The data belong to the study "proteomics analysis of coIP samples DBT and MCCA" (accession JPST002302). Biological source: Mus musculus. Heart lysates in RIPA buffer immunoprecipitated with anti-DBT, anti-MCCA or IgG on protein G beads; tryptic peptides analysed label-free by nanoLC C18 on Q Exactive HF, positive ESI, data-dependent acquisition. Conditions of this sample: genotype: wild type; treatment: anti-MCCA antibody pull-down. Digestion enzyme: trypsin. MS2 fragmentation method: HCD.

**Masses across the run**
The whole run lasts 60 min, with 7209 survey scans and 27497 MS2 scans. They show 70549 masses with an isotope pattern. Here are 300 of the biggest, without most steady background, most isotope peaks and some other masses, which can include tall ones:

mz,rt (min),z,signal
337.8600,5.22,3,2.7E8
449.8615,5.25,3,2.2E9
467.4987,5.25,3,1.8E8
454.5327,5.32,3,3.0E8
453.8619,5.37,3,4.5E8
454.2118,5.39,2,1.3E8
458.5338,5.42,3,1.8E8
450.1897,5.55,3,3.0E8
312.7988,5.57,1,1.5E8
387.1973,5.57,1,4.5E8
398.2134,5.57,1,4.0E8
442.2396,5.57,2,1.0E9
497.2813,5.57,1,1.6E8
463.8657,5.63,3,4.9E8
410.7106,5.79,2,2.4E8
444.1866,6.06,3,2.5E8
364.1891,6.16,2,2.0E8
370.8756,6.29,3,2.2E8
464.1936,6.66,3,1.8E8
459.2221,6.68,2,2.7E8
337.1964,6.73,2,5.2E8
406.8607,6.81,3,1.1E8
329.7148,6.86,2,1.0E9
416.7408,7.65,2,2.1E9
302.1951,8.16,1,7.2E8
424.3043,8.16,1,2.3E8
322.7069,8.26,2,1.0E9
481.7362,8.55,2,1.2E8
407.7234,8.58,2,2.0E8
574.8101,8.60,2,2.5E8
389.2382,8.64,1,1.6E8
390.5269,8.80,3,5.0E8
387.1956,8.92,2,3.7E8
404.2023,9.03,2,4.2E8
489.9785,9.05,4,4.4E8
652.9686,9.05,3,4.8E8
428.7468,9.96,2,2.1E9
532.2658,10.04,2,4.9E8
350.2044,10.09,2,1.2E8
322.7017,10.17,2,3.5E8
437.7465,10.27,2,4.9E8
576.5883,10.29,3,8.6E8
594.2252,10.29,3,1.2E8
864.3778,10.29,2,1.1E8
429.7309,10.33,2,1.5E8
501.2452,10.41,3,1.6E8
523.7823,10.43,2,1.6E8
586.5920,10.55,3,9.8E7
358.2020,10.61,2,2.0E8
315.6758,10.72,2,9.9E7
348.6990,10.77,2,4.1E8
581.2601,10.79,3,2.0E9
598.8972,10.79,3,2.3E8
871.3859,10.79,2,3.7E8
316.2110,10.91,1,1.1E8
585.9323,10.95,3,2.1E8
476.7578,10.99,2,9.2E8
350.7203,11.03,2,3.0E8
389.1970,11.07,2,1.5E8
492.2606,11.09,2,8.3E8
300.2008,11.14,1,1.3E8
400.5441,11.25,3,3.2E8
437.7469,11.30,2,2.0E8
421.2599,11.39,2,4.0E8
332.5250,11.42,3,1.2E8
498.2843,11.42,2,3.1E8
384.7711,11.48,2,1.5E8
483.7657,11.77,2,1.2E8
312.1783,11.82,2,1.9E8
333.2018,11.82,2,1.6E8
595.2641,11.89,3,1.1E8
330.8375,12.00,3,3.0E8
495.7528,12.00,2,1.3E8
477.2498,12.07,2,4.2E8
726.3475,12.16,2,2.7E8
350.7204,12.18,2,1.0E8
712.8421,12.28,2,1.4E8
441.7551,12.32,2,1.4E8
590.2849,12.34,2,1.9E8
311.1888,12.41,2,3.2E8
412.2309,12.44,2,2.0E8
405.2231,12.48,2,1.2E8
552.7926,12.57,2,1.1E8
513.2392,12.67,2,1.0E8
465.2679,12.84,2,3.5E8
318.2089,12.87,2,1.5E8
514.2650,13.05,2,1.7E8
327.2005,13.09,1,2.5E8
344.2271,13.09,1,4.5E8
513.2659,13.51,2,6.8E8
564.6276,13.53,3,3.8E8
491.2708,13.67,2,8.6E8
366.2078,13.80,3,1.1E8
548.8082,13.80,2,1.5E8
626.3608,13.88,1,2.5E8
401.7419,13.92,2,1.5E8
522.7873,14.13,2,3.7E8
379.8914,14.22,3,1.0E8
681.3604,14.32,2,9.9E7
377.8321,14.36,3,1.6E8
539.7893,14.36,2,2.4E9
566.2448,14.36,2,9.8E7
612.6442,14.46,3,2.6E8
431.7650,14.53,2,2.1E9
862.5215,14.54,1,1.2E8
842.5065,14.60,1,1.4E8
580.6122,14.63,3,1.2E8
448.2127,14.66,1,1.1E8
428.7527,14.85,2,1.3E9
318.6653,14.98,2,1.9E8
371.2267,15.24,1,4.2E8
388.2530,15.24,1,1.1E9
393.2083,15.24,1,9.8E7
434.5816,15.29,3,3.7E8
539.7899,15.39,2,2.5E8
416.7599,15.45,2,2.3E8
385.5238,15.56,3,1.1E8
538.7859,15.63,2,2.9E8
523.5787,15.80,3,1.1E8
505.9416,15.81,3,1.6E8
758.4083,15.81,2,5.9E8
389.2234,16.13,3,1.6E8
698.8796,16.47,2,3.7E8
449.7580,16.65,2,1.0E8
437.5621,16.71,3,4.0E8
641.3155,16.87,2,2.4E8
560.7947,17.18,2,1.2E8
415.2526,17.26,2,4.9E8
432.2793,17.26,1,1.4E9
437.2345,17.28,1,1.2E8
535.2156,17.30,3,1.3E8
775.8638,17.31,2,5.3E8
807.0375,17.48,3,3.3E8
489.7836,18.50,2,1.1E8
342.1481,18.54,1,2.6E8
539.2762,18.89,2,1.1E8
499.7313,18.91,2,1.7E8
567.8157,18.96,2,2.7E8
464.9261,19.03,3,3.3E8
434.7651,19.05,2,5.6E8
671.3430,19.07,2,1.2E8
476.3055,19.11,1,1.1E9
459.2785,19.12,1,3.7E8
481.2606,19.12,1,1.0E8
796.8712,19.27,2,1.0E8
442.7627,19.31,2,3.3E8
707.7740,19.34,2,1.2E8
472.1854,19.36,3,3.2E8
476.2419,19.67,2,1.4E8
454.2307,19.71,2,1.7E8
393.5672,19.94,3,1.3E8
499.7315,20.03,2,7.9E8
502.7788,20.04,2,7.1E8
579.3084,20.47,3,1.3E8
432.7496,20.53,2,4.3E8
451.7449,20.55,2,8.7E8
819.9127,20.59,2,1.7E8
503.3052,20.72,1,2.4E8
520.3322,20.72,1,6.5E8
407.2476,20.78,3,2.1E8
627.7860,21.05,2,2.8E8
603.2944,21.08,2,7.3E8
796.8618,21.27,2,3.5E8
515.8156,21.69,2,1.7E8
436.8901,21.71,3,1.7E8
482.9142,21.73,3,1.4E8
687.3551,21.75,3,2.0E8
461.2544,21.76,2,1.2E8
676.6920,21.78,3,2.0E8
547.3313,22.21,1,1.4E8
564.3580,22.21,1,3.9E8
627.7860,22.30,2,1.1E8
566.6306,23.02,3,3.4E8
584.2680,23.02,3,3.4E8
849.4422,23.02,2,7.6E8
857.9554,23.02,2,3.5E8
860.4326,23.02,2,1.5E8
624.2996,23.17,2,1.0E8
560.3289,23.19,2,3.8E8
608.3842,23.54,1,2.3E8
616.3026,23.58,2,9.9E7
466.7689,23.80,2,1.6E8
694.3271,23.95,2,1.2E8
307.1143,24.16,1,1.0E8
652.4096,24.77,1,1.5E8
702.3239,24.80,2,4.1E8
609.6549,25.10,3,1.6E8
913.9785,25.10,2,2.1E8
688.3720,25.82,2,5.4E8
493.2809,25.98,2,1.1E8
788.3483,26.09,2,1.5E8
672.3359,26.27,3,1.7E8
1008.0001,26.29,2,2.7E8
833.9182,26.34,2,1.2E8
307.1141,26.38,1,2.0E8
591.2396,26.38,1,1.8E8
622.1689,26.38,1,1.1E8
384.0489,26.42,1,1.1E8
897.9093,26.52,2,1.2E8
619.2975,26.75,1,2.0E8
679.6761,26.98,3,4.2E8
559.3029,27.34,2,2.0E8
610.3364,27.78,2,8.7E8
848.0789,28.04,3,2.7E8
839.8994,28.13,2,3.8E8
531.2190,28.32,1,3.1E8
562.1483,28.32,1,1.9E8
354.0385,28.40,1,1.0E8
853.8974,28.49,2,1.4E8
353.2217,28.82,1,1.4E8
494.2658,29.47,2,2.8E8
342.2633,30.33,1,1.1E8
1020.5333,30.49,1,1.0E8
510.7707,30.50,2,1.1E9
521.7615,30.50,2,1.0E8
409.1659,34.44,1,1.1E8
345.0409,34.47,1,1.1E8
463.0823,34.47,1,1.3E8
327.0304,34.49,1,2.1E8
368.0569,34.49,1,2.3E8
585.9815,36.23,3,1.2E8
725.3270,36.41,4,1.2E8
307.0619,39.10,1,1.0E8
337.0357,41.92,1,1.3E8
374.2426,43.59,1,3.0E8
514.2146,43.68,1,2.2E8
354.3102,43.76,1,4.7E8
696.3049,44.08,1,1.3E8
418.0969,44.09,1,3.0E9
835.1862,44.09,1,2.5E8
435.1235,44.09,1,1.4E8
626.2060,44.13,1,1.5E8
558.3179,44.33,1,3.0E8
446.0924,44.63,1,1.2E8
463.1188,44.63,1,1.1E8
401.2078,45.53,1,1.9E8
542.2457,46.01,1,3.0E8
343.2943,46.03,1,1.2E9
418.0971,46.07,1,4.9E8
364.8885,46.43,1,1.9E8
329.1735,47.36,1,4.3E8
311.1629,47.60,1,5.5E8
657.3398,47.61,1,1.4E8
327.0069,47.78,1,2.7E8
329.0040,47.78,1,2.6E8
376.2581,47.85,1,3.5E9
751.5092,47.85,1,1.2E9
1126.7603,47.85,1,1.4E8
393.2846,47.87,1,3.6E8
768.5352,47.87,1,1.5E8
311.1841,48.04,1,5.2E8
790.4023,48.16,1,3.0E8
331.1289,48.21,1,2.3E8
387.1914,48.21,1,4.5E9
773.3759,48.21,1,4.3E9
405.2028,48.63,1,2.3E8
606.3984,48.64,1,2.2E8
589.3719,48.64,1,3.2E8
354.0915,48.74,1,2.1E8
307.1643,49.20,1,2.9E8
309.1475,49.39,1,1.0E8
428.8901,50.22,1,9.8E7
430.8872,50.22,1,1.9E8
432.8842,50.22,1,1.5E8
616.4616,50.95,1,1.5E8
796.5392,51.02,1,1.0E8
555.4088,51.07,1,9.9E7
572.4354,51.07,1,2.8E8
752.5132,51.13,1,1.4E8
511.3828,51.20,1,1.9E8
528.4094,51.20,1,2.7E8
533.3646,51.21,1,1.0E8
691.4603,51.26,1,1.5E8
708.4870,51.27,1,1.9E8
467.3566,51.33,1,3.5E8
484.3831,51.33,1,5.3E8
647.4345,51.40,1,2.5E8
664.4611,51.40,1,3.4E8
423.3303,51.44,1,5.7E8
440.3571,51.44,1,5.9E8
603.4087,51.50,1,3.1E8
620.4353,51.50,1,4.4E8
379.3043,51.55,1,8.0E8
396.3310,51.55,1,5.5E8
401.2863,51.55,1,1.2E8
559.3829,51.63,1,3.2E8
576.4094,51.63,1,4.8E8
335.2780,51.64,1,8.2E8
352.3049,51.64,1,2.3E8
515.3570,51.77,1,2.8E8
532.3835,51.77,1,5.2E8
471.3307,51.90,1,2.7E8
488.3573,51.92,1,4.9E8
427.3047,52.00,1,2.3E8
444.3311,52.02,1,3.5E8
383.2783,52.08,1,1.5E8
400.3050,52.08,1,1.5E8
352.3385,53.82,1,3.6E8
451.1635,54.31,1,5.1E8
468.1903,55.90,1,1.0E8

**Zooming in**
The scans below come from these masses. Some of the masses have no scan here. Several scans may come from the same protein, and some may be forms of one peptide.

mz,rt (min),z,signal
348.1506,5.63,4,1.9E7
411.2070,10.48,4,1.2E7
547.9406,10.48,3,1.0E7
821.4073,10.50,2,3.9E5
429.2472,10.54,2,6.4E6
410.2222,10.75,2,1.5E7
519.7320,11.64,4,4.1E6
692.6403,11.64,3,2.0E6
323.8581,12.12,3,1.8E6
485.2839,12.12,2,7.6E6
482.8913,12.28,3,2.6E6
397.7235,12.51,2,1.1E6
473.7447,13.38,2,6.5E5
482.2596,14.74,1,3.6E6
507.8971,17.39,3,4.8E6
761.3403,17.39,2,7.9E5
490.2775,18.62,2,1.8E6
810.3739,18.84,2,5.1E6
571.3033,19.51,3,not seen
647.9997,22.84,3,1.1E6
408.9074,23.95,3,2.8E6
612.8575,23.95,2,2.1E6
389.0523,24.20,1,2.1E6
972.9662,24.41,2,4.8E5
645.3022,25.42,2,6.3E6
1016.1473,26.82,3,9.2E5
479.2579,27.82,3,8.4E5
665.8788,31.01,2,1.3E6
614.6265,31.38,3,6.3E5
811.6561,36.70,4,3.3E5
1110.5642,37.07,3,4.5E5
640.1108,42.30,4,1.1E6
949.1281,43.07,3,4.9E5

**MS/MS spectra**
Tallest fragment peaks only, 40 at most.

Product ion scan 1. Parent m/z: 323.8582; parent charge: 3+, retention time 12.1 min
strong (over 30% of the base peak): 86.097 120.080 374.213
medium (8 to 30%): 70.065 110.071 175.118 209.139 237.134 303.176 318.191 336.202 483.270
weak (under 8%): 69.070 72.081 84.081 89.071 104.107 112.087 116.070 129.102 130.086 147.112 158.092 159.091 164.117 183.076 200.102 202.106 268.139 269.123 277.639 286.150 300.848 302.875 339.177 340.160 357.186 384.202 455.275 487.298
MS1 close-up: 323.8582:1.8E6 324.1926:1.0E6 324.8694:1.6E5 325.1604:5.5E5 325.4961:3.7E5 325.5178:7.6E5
Peptide: HVVFIAQR
How sure: 99%
Interpreted peaks:
  72.081 imm(V)
  86.097 imm(L/I)
  110.071 imm(H)
  112.087 imm(R-NH3)
  120.080 imm(F)
  158.092 y1-NH3
  175.118 y1
  200.102 internal AQ
  209.139 a2
  237.134 b2
  286.150 y2-NH3
  303.176 y2
  318.191 b3-H2O
  336.202 b3
  357.186 y3-NH3
  374.213 y3
  455.275 a4
  483.270 b4
  487.298 y4

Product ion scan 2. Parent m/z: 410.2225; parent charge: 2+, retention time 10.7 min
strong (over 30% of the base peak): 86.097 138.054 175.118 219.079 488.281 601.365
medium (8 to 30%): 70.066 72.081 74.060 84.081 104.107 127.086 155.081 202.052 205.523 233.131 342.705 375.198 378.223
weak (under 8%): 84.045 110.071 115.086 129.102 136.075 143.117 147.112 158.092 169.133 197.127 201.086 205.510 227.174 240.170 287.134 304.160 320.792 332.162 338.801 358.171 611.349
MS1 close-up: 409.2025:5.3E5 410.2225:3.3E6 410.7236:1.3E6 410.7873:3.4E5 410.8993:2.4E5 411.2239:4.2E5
Peptide: AM[+15.9949]ILAER
How sure: 99%
Interpreted peaks:
  84.045 imm(E-H2O)
  86.097 imm(L/I)
  155.081 b2-CH4SO
  158.092 y1-NH3
  175.118 y1
  201.086 internal AE
  219.079 b2
  227.174 internal IL
  287.134 y2-NH3
  304.160 y2
  332.162 b3
  358.171 y3-NH3
  375.198 y3
  378.223 prec-CH4SO²⁺
  488.281 y4
  601.365 y5

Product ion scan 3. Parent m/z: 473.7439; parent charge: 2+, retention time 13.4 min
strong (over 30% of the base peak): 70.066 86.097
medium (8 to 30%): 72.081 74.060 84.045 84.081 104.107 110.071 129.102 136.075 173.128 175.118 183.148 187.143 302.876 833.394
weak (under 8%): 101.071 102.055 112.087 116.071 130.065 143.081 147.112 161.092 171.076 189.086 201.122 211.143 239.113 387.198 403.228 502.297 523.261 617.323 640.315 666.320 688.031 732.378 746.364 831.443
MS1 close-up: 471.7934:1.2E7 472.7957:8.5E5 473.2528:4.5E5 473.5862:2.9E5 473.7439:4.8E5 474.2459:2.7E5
Peptide: LSEN[+0.9840]VIDR
How sure: 99%
Interpreted peaks:
  72.081 imm(V)
  84.045 imm(E-H2O)
  86.097 imm(L/I)
  102.055 imm(E)
  112.087 imm(R-NH3)
  173.128 a2
  175.118 y1
  201.122 b2
  403.228 y3
  502.297 y4
  617.323 y5
  640.315 b6-NH3
  746.364 y6
  833.394 y7

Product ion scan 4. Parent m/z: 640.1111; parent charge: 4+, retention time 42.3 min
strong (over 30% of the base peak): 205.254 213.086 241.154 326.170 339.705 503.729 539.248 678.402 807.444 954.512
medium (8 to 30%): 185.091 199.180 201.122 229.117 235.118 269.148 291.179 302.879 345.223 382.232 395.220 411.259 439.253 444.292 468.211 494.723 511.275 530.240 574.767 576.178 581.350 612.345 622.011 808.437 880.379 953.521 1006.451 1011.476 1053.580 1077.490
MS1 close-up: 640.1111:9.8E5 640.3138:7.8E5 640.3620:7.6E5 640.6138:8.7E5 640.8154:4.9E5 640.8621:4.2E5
Peptide: LPDLIIFLHTLNNVFEPHVAVR
How sure: 90%
Interpreted peaks:
  185.091 internal PD-CO
  201.122 internal DL-CO
  213.086 internal PD
  229.117 internal DL
  235.118 internal PH
  291.179 y5²⁺
  326.170 b3
  339.705 y6²⁺
  345.223 y3
  395.220 y7-H2O²⁺
  411.259 a4
  439.253 b4
  444.292 y4
  581.350 y5
  678.402 y6
  807.444 y7
  954.512 y8
  1053.580 y9

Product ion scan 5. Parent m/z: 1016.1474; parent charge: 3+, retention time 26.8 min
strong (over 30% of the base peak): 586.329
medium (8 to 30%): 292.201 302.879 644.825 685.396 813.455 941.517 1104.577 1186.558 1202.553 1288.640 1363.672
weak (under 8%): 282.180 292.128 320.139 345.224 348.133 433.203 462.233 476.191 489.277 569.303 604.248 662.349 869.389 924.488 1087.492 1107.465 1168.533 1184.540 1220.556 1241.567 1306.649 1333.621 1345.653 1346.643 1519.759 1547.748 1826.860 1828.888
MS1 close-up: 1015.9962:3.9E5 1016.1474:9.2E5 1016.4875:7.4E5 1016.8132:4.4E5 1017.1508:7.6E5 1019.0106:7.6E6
Peptide: unknown

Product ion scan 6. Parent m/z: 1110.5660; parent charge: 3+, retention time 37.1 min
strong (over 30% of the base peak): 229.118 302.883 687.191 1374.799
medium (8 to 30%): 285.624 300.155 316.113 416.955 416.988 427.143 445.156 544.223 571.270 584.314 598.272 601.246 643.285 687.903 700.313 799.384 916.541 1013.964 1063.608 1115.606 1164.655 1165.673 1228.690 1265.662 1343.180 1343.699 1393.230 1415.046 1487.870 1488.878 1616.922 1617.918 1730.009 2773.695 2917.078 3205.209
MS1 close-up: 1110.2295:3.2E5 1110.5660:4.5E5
Peptide: VEAEDLGVYYC[+57.0215]FQGSHVPLTFGAGTKLELK at M+1
How sure: 60%
Interpreted peaks:
  229.118 b2
  300.155 b3
  316.113 internal AED
  445.156 internal EAED
  544.223 b5
  687.903 y13²⁺
  916.541 y9
  1063.608 y10
  1164.655 y11
  1374.799 y13
  1393.230 y25²⁺

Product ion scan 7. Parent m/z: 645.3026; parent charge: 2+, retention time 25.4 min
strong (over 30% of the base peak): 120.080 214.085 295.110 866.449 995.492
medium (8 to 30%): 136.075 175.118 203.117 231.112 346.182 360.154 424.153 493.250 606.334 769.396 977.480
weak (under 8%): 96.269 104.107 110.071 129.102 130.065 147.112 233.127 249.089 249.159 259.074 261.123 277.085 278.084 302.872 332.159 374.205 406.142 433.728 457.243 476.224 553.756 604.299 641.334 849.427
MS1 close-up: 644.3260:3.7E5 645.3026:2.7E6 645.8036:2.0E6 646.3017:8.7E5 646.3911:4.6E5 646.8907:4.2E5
Peptide: FM[+15.9949]EPYIFGNR
How sure: 99%
Interpreted peaks:
  120.080 imm(F)
  136.075 imm(Y)
  175.118 y1
  231.112 b2-CH4SO
  233.127 internal PY-CO
  249.089 internal M[+15.9949]E-CO
  259.074 internal M[+15.9949]E-H2O
  261.123 internal PY
  277.085 internal M[+15.9949]E
  295.110 b2
  346.182 y3
  360.154 b3-CH4SO
  374.205 internal PYI
  406.142 b3-H2O
  424.153 b3
  433.728 y7²⁺
  476.224 y4-NH3
  493.250 y4
  606.334 y5
  769.396 y6
  849.427 y7-NH3
  866.449 y7
  977.480 y8-H2O
  995.492 y8

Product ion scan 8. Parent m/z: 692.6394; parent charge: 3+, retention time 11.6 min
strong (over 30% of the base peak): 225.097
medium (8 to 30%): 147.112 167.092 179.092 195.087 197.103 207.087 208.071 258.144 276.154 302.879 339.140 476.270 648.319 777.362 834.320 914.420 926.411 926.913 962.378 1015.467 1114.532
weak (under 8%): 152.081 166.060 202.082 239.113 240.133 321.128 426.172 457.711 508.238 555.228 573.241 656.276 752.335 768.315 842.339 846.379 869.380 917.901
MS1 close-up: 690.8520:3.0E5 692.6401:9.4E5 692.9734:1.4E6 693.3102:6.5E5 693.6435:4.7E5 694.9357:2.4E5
Peptide: SHNSFTC[+57.0215]QVTHEGDTVEK
How sure: 99%
Interpreted peaks:
  147.112 y1
  197.103 a2
  202.082 internal NS
  207.087 b2-H2O
  225.097 b2
  239.113 internal TH
  258.144 y2-H2O
  276.154 y2
  321.128 b3-H2O
  339.140 b3
  426.172 b4
  457.711 y8²⁺
  476.270 y4
  508.238 y9²⁺
  555.228 b5-H2O
  573.241 b5
  648.319 y6
  656.276 b6-H2O
  752.335 y13²⁺
  777.362 y7
  834.320 b7
  842.339 b15-H2O²⁺
  869.380 y15²⁺
  914.420 y8
  917.901 y16-NH3²⁺
  926.411 y16²⁺
  926.913 y16²⁺ isotope
  962.378 b8
  1015.467 y9
  1114.532 y10

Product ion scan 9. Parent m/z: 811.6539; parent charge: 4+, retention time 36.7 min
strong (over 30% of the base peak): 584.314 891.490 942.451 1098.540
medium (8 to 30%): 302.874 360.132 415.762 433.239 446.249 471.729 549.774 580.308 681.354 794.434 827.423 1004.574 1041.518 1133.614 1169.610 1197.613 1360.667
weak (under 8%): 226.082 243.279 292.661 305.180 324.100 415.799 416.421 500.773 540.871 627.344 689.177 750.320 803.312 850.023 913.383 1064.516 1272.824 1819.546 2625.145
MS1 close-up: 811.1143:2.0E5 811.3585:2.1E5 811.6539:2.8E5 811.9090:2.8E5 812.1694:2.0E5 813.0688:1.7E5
Peptide: [+42.0106]-ISRVEAEDLGVYYC[+57.0215]FQGSHVPLTFGAGTK
How sure: 35%
Interpreted peaks:
  305.180 y3
  324.100 internal YC[+57.0215]
  433.239 y5
  446.249 y9²⁺
  471.729 b8²⁺
  580.308 y6
  627.344 b5
  681.354 y7
  794.434 y8
  827.423 b7
  891.490 y9
  942.451 b8
  1197.613 y12-NH3

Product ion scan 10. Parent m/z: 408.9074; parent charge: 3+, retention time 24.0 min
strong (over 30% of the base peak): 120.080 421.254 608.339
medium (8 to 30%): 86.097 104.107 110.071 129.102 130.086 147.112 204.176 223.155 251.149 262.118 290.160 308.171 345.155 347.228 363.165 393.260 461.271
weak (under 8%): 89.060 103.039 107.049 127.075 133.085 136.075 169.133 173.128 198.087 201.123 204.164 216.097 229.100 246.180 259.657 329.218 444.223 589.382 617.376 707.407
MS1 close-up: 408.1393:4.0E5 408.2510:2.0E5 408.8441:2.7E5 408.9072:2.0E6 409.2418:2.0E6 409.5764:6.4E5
Peptide: HLGLPVFNTVK
How sure: 99%
Interpreted peaks:
  86.097 imm(L/I)
  110.071 imm(H)
  120.080 imm(F)
  129.102 y1-H2O
  130.086 y1-NH3
  147.112 y1
  173.128 internal TV-CO
  198.087 internal NT-H2O
  201.123 internal TV
  216.097 internal NT
  223.155 a2
  246.180 y2
  251.149 b2
  259.657 b5²⁺
  262.118 internal FN
  290.160 b3-H2O
  308.171 b3
  329.218 y3-H2O
  345.155 internal FNT-H2O
  347.228 y3
  363.165 internal FNT
  393.260 a4
  421.254 b4
  461.271 y4
  589.382 a6
  608.339 y5
  617.376 b6
  707.407 y6

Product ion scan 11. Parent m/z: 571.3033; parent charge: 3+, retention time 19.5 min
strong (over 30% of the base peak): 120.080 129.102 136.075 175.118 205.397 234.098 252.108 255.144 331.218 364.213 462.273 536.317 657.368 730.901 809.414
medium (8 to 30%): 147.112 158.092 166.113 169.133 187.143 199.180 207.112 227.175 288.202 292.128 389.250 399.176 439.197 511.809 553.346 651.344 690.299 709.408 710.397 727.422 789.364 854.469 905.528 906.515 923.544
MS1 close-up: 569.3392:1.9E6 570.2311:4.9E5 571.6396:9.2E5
Peptide: GGHFYQVPVPLADRR
How sure: 99%
Interpreted peaks:
  120.080 imm(F)
  136.075 imm(Y)
  158.092 y1-NH3
  166.113 y2²⁺
  175.118 y1
  234.098 b3-H2O
  252.108 b3
  292.128 internal YQ
  331.218 y2
  364.213 y6²⁺
  399.176 b4
  439.197 internal FYQ
  462.273 y8²⁺
  511.809 y9²⁺
  657.368 y11²⁺
  690.299 b6
  709.408 y6-H2O
  710.397 y6-NH3
  727.422 y6
  730.901 y12²⁺
  789.364 b7
  905.528 y8-H2O
  906.515 y8-NH3
  923.544 y8

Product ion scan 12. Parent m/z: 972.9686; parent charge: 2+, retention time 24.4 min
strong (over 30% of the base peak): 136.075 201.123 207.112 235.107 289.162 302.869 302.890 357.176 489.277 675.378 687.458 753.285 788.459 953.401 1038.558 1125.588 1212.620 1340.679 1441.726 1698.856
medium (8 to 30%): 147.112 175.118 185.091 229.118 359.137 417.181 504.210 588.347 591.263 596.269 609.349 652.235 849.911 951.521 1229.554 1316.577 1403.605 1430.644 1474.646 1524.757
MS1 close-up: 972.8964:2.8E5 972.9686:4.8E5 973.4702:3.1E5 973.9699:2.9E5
Peptide: DIQM[+15.9949]TQSSSYLSVSLGGR
How sure: 99%
Interpreted peaks:
  136.075 imm(Y)
  175.118 y1
  201.123 a2
  229.118 b2
  289.162 y3
  357.176 b3
  489.277 y5
  504.210 b4
  588.347 y6
  675.378 y7
  788.459 y8
  849.911 y16-H2O²⁺
  951.521 y9
  1038.558 y10
  1125.588 y11
  1212.620 y12
  1340.679 y13
  1441.726 y14
  1524.757 y15-CH4SO

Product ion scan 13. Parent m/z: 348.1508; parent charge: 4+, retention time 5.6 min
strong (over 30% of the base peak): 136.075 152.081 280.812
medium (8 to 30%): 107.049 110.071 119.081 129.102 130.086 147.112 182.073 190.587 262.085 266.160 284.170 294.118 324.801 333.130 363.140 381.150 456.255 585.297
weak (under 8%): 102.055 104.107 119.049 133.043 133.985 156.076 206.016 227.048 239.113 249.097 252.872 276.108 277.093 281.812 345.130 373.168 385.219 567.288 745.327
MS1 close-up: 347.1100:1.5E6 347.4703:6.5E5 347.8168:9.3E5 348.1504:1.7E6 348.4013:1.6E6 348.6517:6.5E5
Peptide: [+42.0106]-HNSYTC[+57.0215]EATHK
How sure: 80%
Interpreted peaks:
  102.055 imm(E)
  110.071 imm(H)
  129.102 y1-H2O
  130.086 y1-NH3
  133.043 imm(C(cam))
  136.075 imm(Y)
  147.112 y1
  152.081 a1
  182.073 b3-H2O²⁺
  239.113 internal TH
  262.085 internal TC[+57.0215]
  266.160 y2-H2O
  276.108 b2-H2O
  277.093 b2-NH3
  284.170 y2
  294.118 b2
  363.140 b3-H2O
  373.168 y6²⁺
  381.150 b3
  385.219 y3
  456.255 y4
  567.288 y5-H2O
  585.297 y5
  745.327 y6

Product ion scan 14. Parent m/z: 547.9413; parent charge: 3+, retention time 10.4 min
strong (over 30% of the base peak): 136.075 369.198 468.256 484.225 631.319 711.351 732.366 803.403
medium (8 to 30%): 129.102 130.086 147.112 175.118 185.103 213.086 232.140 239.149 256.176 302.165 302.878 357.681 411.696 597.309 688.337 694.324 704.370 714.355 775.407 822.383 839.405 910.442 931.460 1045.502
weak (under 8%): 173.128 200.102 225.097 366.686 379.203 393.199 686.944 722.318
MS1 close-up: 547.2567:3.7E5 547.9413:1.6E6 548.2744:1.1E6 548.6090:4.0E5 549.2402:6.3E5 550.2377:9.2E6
Peptide: VRPDYTAQNLDHGR
How sure: 99%
Interpreted peaks:
  136.075 imm(Y)
  175.118 y1
  185.103 y3²⁺
  200.102 internal AQ
  213.086 internal PD
  232.140 y2
  239.149 b2-NH3
  256.176 b2
  357.681 b6-H2O²⁺
  366.686 b6²⁺
  369.198 y3
  393.199 b7-H2O²⁺
  411.696 y7-NH3²⁺
  468.256 b4
  484.225 y4
  597.309 y5
  631.319 b5
  694.324 y6-NH3
  704.370 a6
  711.351 y6
  714.355 b6-H2O
  732.366 b6
  775.407 a7
  803.403 b7
  822.383 y7-NH3
  839.405 y7
  910.442 y8
  931.460 b8
  1045.502 b9

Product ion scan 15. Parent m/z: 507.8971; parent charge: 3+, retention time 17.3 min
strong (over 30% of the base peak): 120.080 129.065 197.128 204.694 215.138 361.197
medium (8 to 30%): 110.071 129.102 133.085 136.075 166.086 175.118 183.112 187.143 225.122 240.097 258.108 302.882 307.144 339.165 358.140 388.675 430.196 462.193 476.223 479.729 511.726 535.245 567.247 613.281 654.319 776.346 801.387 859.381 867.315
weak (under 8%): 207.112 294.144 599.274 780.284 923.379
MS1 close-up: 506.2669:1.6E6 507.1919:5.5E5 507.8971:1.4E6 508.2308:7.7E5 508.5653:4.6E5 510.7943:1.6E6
Peptide: EIEQVM[+15.9949]YHDWR
How sure: 99%
Interpreted peaks:
  110.071 imm(H)
  136.075 imm(Y)
  175.118 y1
  215.138 a2
  225.122 b2-H2O
  240.097 internal EQ-H2O
  258.108 internal EQ
  307.144 y4²⁺
  361.197 y2
  388.675 y5²⁺
  430.196 y6-CH4SO²⁺
  462.193 y6²⁺
  476.223 y3
  479.729 y7-CH4SO²⁺
  511.726 y7²⁺
  567.247 y8-NH3²⁺
  613.281 y4
  776.346 y5
  859.381 y6-CH4SO
  923.379 y6

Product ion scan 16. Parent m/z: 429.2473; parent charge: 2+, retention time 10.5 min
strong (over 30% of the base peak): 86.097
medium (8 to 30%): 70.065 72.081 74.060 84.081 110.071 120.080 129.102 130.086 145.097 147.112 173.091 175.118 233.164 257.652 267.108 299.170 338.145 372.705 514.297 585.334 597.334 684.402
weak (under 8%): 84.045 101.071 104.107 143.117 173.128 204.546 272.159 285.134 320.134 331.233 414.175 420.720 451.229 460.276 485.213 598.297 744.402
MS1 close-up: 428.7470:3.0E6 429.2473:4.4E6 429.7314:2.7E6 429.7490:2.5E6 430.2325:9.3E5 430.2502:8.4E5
Peptide: IFHEALK
How sure: 99%
Interpreted peaks:
  84.045 imm(E-H2O)
  84.081 imm(K-NH3)
  86.097 imm(L/I)
  110.071 imm(H)
  120.080 imm(F)
  129.102 y1-H2O
  130.086 y1-NH3
  147.112 y1
  233.164 a2
  267.108 internal HE
  285.134 internal FH
  299.170 y5²⁺
  320.134 internal HEA-H2O
  331.233 y3
  338.145 internal HEA
  372.705 y6²⁺
  414.175 internal FHE
  451.229 internal HEAL
  460.276 y4
  485.213 internal FHEA
  597.334 y5
  598.297 b5
  744.402 y6
Likely interfering peptide: TAVAPIER (2+, m/z 428.75): b2 173.091, y1 175.118, b3 272.159, y4 514.297, y5 585.334, y6 684.402

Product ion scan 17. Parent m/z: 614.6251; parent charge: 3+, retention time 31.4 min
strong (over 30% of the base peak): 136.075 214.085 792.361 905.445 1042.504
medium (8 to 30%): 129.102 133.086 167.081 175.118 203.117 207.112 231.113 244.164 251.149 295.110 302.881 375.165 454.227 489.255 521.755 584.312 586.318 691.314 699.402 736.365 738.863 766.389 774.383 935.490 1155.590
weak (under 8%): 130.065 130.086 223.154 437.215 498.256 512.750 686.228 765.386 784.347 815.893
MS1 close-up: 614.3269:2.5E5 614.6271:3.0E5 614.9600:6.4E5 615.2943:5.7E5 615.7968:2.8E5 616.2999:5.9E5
Peptide: YMASSFLHLTSDQWR
How sure: 85%
Interpreted peaks:
  136.075 imm(Y)
  175.118 y1
  223.154 internal LH-CO
  251.149 internal LH
  295.110 b2
  489.255 y3
  512.750 y8-H2O²⁺
  521.755 y8²⁺
  691.314 y5
  738.863 y12²⁺
  774.383 y13²⁺
  792.361 y6
  905.445 y7
  1042.504 y8
  1155.590 y9

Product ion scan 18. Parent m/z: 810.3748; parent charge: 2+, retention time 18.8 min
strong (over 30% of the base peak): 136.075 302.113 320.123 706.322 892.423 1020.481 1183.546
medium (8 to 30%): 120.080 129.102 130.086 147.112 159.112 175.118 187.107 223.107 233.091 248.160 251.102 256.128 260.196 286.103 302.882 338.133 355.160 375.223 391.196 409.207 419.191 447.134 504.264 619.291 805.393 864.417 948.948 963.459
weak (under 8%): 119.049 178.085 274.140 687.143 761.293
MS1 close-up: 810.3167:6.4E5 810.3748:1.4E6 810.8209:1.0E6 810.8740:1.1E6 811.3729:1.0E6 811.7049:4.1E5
Peptide: YSSVYGASVSDEDLK
How sure: 99%
Interpreted peaks:
  129.102 y1-H2O
  130.086 y1-NH3
  136.075 imm(Y)
  147.112 y1
  159.112 internal SV-CO
  187.107 internal SV
  223.107 a2
  233.091 b2-H2O
  251.102 b2
  256.128 internal SSV-H2O
  260.196 y2
  274.140 internal SSV
  320.123 b3-H2O
  338.133 b3
  375.223 y3
  391.196 internal VYGA
  419.191 b4-H2O
  447.134 internal SDED
  504.264 y4
  619.291 y5
  706.322 y6
  805.393 y7
  892.423 y8
  963.459 y9
  1020.481 y10
  1183.546 y11

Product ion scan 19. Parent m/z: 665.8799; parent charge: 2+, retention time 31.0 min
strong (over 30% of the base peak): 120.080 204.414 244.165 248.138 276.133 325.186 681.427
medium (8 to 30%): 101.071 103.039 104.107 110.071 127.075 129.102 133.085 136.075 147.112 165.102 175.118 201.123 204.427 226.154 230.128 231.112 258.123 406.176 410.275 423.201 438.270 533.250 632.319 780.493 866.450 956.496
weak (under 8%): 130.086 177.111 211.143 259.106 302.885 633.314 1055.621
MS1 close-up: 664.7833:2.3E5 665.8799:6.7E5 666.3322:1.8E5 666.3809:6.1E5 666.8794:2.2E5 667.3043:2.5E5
Peptide: QFFQVPLNIPK
How sure: 99%
Interpreted peaks:
  101.071 a1
  120.080 imm(F)
  129.102 y1-H2O
  130.086 y1-NH3
  147.112 y1
  211.143 internal PL
  226.154 y2-H2O
  244.165 y2
  248.138 a2
  258.123 b2-H2O
  259.106 b2-NH3
  276.133 b2
  325.186 internal QVP
  406.176 b3-NH3
  423.201 b3
  438.270 internal QVPL
  533.250 b4-H2O
  632.319 b5-H2O
  681.427 y6
  780.493 y7
  956.496 b8-H2O
  1055.621 y9

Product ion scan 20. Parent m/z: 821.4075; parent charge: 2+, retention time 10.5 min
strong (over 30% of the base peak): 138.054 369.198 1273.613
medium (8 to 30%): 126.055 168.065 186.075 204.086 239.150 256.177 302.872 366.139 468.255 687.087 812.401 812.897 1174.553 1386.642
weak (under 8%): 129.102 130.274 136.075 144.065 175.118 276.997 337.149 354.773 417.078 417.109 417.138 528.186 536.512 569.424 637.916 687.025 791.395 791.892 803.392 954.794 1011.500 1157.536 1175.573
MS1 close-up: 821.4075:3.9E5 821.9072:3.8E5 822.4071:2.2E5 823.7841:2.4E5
The same neutral mass as scan 14, in a different charge state and at about the same time. Recurring here: that scan's b2, b4, b7, y1 and y3.
Peptide: VRPDYTAQNLDHGR
How sure: 90%
Interpreted peaks:
  136.075 imm(Y)
  175.118 y1
  239.150 b2-NH3
  256.177 b2
  369.198 y3
  468.255 b4
  803.392 b7
  812.401 prec-H2O²⁺
  812.897 prec-NH3²⁺
  1011.500 y9
  1157.536 y10-NH3
  1174.553 y10
  1273.613 b11
  1386.642 y12

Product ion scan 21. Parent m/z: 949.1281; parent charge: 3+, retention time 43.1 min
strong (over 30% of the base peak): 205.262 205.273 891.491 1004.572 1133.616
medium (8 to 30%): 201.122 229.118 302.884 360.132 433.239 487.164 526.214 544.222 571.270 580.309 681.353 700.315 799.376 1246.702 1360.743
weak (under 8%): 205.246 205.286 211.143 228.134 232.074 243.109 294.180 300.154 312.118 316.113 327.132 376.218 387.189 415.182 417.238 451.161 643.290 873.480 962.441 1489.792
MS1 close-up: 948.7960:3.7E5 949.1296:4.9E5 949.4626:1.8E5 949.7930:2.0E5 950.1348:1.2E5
Peptide: VEAEDLGVYYC[+57.0215]FQGSHVPLTFGAGTK
How sure: 90%
Interpreted peaks:
  201.122 a2
  229.118 b2
  300.154 b3
  316.113 internal AED
  376.218 y4
  415.182 internal EDLG
  433.239 y5
  487.164 internal YYC[+57.0215]
  526.214 b5-H2O
  544.222 b5
  580.309 y6
  681.353 y7
  873.480 y9-H2O
  891.491 y9

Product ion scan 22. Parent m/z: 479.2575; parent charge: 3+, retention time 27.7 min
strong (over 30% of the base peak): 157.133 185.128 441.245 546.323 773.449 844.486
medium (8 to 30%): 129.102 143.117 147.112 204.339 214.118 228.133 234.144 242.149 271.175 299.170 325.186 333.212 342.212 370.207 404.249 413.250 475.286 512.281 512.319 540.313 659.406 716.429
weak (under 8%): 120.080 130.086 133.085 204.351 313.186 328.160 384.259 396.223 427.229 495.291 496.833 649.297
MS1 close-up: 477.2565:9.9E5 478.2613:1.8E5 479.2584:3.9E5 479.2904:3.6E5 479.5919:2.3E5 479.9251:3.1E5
Peptide: QGLAIQIM[+15.9949]PSFSK
How sure: 90%
Interpreted peaks:
  120.080 imm(F)
  129.102 y1-H2O
  130.086 y1-NH3
  147.112 y1
  234.144 y2
  271.175 a3
  299.170 b3
  342.212 a4
  370.207 b4

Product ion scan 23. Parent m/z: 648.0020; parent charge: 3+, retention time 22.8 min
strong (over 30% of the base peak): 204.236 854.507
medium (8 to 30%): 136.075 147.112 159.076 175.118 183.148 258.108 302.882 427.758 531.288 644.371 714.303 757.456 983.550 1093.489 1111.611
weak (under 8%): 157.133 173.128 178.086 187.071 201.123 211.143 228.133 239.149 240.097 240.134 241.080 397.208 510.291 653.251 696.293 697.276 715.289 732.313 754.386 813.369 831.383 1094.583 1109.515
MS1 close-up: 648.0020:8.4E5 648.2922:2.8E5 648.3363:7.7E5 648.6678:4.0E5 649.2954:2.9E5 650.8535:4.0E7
Peptide: QKN[+0.9840]GDTSVQEPLLNLER
How sure: 85%
Interpreted peaks:
  175.118 y1
  178.086 b3-NH3²⁺
  183.148 internal PL-CO
  211.143 internal PL
  228.133 internal VQ
  239.149 b2-H2O
  240.097 internal QE-H2O
  240.134 b2-NH3
  258.108 internal QE
  427.758 y7²⁺
  531.288 y4
  644.371 y5
  714.303 b7-H2O
  715.289 b7-NH3
  732.313 b7
  757.456 y6
  813.369 b8-H2O
  831.383 b8
  854.507 y7
  983.550 y8
  1094.583 y9-NH3
  1111.611 y9

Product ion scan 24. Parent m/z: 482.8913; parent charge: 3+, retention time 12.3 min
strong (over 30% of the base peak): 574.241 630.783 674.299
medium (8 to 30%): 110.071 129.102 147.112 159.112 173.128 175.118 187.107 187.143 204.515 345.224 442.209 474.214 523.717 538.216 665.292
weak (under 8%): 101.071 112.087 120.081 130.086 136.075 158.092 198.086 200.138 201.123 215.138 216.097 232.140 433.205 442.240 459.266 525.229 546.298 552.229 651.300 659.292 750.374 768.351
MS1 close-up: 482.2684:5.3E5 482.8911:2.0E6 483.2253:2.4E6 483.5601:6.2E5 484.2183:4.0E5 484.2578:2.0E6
Peptide: VSLTC[+57.0215]M[+15.9949]ITDFFP
How sure: 50%
Interpreted peaks:
  120.081 imm(F)
  159.112 a2
  187.107 b2
  525.229 y4

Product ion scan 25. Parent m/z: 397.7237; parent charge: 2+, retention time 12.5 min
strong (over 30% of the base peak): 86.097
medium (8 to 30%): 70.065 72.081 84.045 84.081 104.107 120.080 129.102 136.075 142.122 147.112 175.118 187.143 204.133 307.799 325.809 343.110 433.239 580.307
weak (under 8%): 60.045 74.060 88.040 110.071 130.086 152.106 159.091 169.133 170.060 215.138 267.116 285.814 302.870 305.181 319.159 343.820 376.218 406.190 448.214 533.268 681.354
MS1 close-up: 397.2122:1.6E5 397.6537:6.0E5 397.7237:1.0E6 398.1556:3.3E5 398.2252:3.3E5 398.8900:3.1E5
Relative to scan 21, the neutral mass is about 2050.93 Da lighter. Shared peaks include that scan's y4, y5, y6 and y7.
Peptide: LTFGAGTK
How sure: 80%
Other possibilities: ITFGAGTK, 15%
I/L variants: identical fragment masses.
Interpreted peaks (first sequence):
  74.060 imm(T)
  84.081 imm(K-NH3)
  86.097 imm(L/I)
  120.080 imm(F)
  129.102 y1-H2O
  130.086 y1-NH3
  147.112 y1
  187.143 a2
  215.138 b2
  305.181 y3
  376.218 y4
  433.239 y5
  580.307 y6
  681.354 y7

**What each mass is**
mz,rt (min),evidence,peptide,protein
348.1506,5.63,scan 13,[+42.0106]-HNSYTC[+57.0215]EATHK (uncertain),"Igk, if the peptide is right"
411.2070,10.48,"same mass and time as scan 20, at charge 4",VRPDYTAQNLDHGR,Mrps34
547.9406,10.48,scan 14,VRPDYTAQNLDHGR,Mrps34
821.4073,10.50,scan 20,VRPDYTAQNLDHGR,Mrps34
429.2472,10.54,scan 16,IFHEALK,Mrps7
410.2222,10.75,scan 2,AM[+15.9949]ILAER,Mrps34
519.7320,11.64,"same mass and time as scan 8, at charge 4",SHNSFTC[+57.0215]QVTHEGDTVEK,Iglc2 (or a close relative)
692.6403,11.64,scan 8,SHNSFTC[+57.0215]QVTHEGDTVEK,Iglc2 (or a close relative)
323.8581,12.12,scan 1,HVVFIAQR,Rps7
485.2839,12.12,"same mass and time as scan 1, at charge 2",HVVFIAQR,Rps7
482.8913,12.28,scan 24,VSLTC[+57.0215]M[+15.9949]ITDFFP (only a guess),"MAb 31C6 heavy chain (A0A0B6VMB2) (or a close relative), if the peptide is right"
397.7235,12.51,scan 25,LTFGAGTK (I or L uncertain),a variant or close relative of Igk
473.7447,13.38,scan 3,LSEN[+0.9840]VIDR,Chchd3
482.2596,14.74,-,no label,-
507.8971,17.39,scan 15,EIEQVM[+15.9949]YHDWR,Mrps34
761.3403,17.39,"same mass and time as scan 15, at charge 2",EIEQVM[+15.9949]YHDWR,Mrps34
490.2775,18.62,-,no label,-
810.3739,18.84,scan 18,YSSVYGASVSDEDLK,Chchd3
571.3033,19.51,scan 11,GGHFYQVPVPLADRR,Mrps7
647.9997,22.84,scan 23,QKN[+0.9840]GDTSVQEPLLNLER,Mrps34
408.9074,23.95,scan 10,HLGLPVFNTVK,Suclg1
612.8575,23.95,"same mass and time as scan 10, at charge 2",HLGLPVFNTVK,Suclg1
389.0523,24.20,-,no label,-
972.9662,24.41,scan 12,DIQM[+15.9949]TQSSSYLSVSLGGR,a variant or close relative of scFv 6H8
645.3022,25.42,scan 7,FM[+15.9949]EPYIFGNR,Mrps2
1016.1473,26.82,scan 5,no label,-
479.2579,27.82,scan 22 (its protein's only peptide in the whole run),QGLAIQIM[+15.9949]PSFSK,Fancg (rests on one peptide)
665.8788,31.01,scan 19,QFFQVPLNIPK,Gstk1
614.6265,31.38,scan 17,YMASSFLHLTSDQWR,-
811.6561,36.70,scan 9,[+42.0106]-ISRVEAEDLGVYYC[+57.0215]FQGSHVPLTFGAGTK (only a guess),"a variant or close relative of Igk, if the peptide is right"
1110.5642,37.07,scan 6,VEAEDLGVYYC[+57.0215]FQGSHVPLTFGAGTKLELK at M+1 (uncertain),"a variant or close relative of Igk, if the peptide is right"
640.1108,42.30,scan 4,LPDLIIFLHTLNNVFEPHVAVR,Mrps2
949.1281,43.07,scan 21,VEAEDLGVYYC[+57.0215]FQGSHVPLTFGAGTK,a variant or close relative of Igk

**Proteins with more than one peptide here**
- Scans 2, 14, 15, 20 and 23: 4 peptides of Small ribosomal subunit protein mS34 (Mrps34, Q9JIK9). These scans cover residues 100-113, 130-140 and 172-195 of its 218 residues.
- Scans 3 and 18: 2 peptides of MICOS complex subunit Mic19 (Chchd3, Q9CRB9). These scans cover residues 28-35 and 49-63 of its 227 residues.
- Scans 4 and 7: 2 peptides of Small ribosomal subunit protein uS2m (Mrps2, Q924T2). These scans cover residues 98-107 and 186-207 of its 291 residues.
- Scans 11 and 16: 2 peptides of Small ribosomal subunit protein uS7m (Mrps7, Q80X85). These scans cover residues 144-150 and 164-178 of its 242 residues.
- Scans 21 and 25: 2 peptides of Igk protein (Igk, Q58EU8) or of its close relatives. Scans 6, 9 and 13 may belong here too.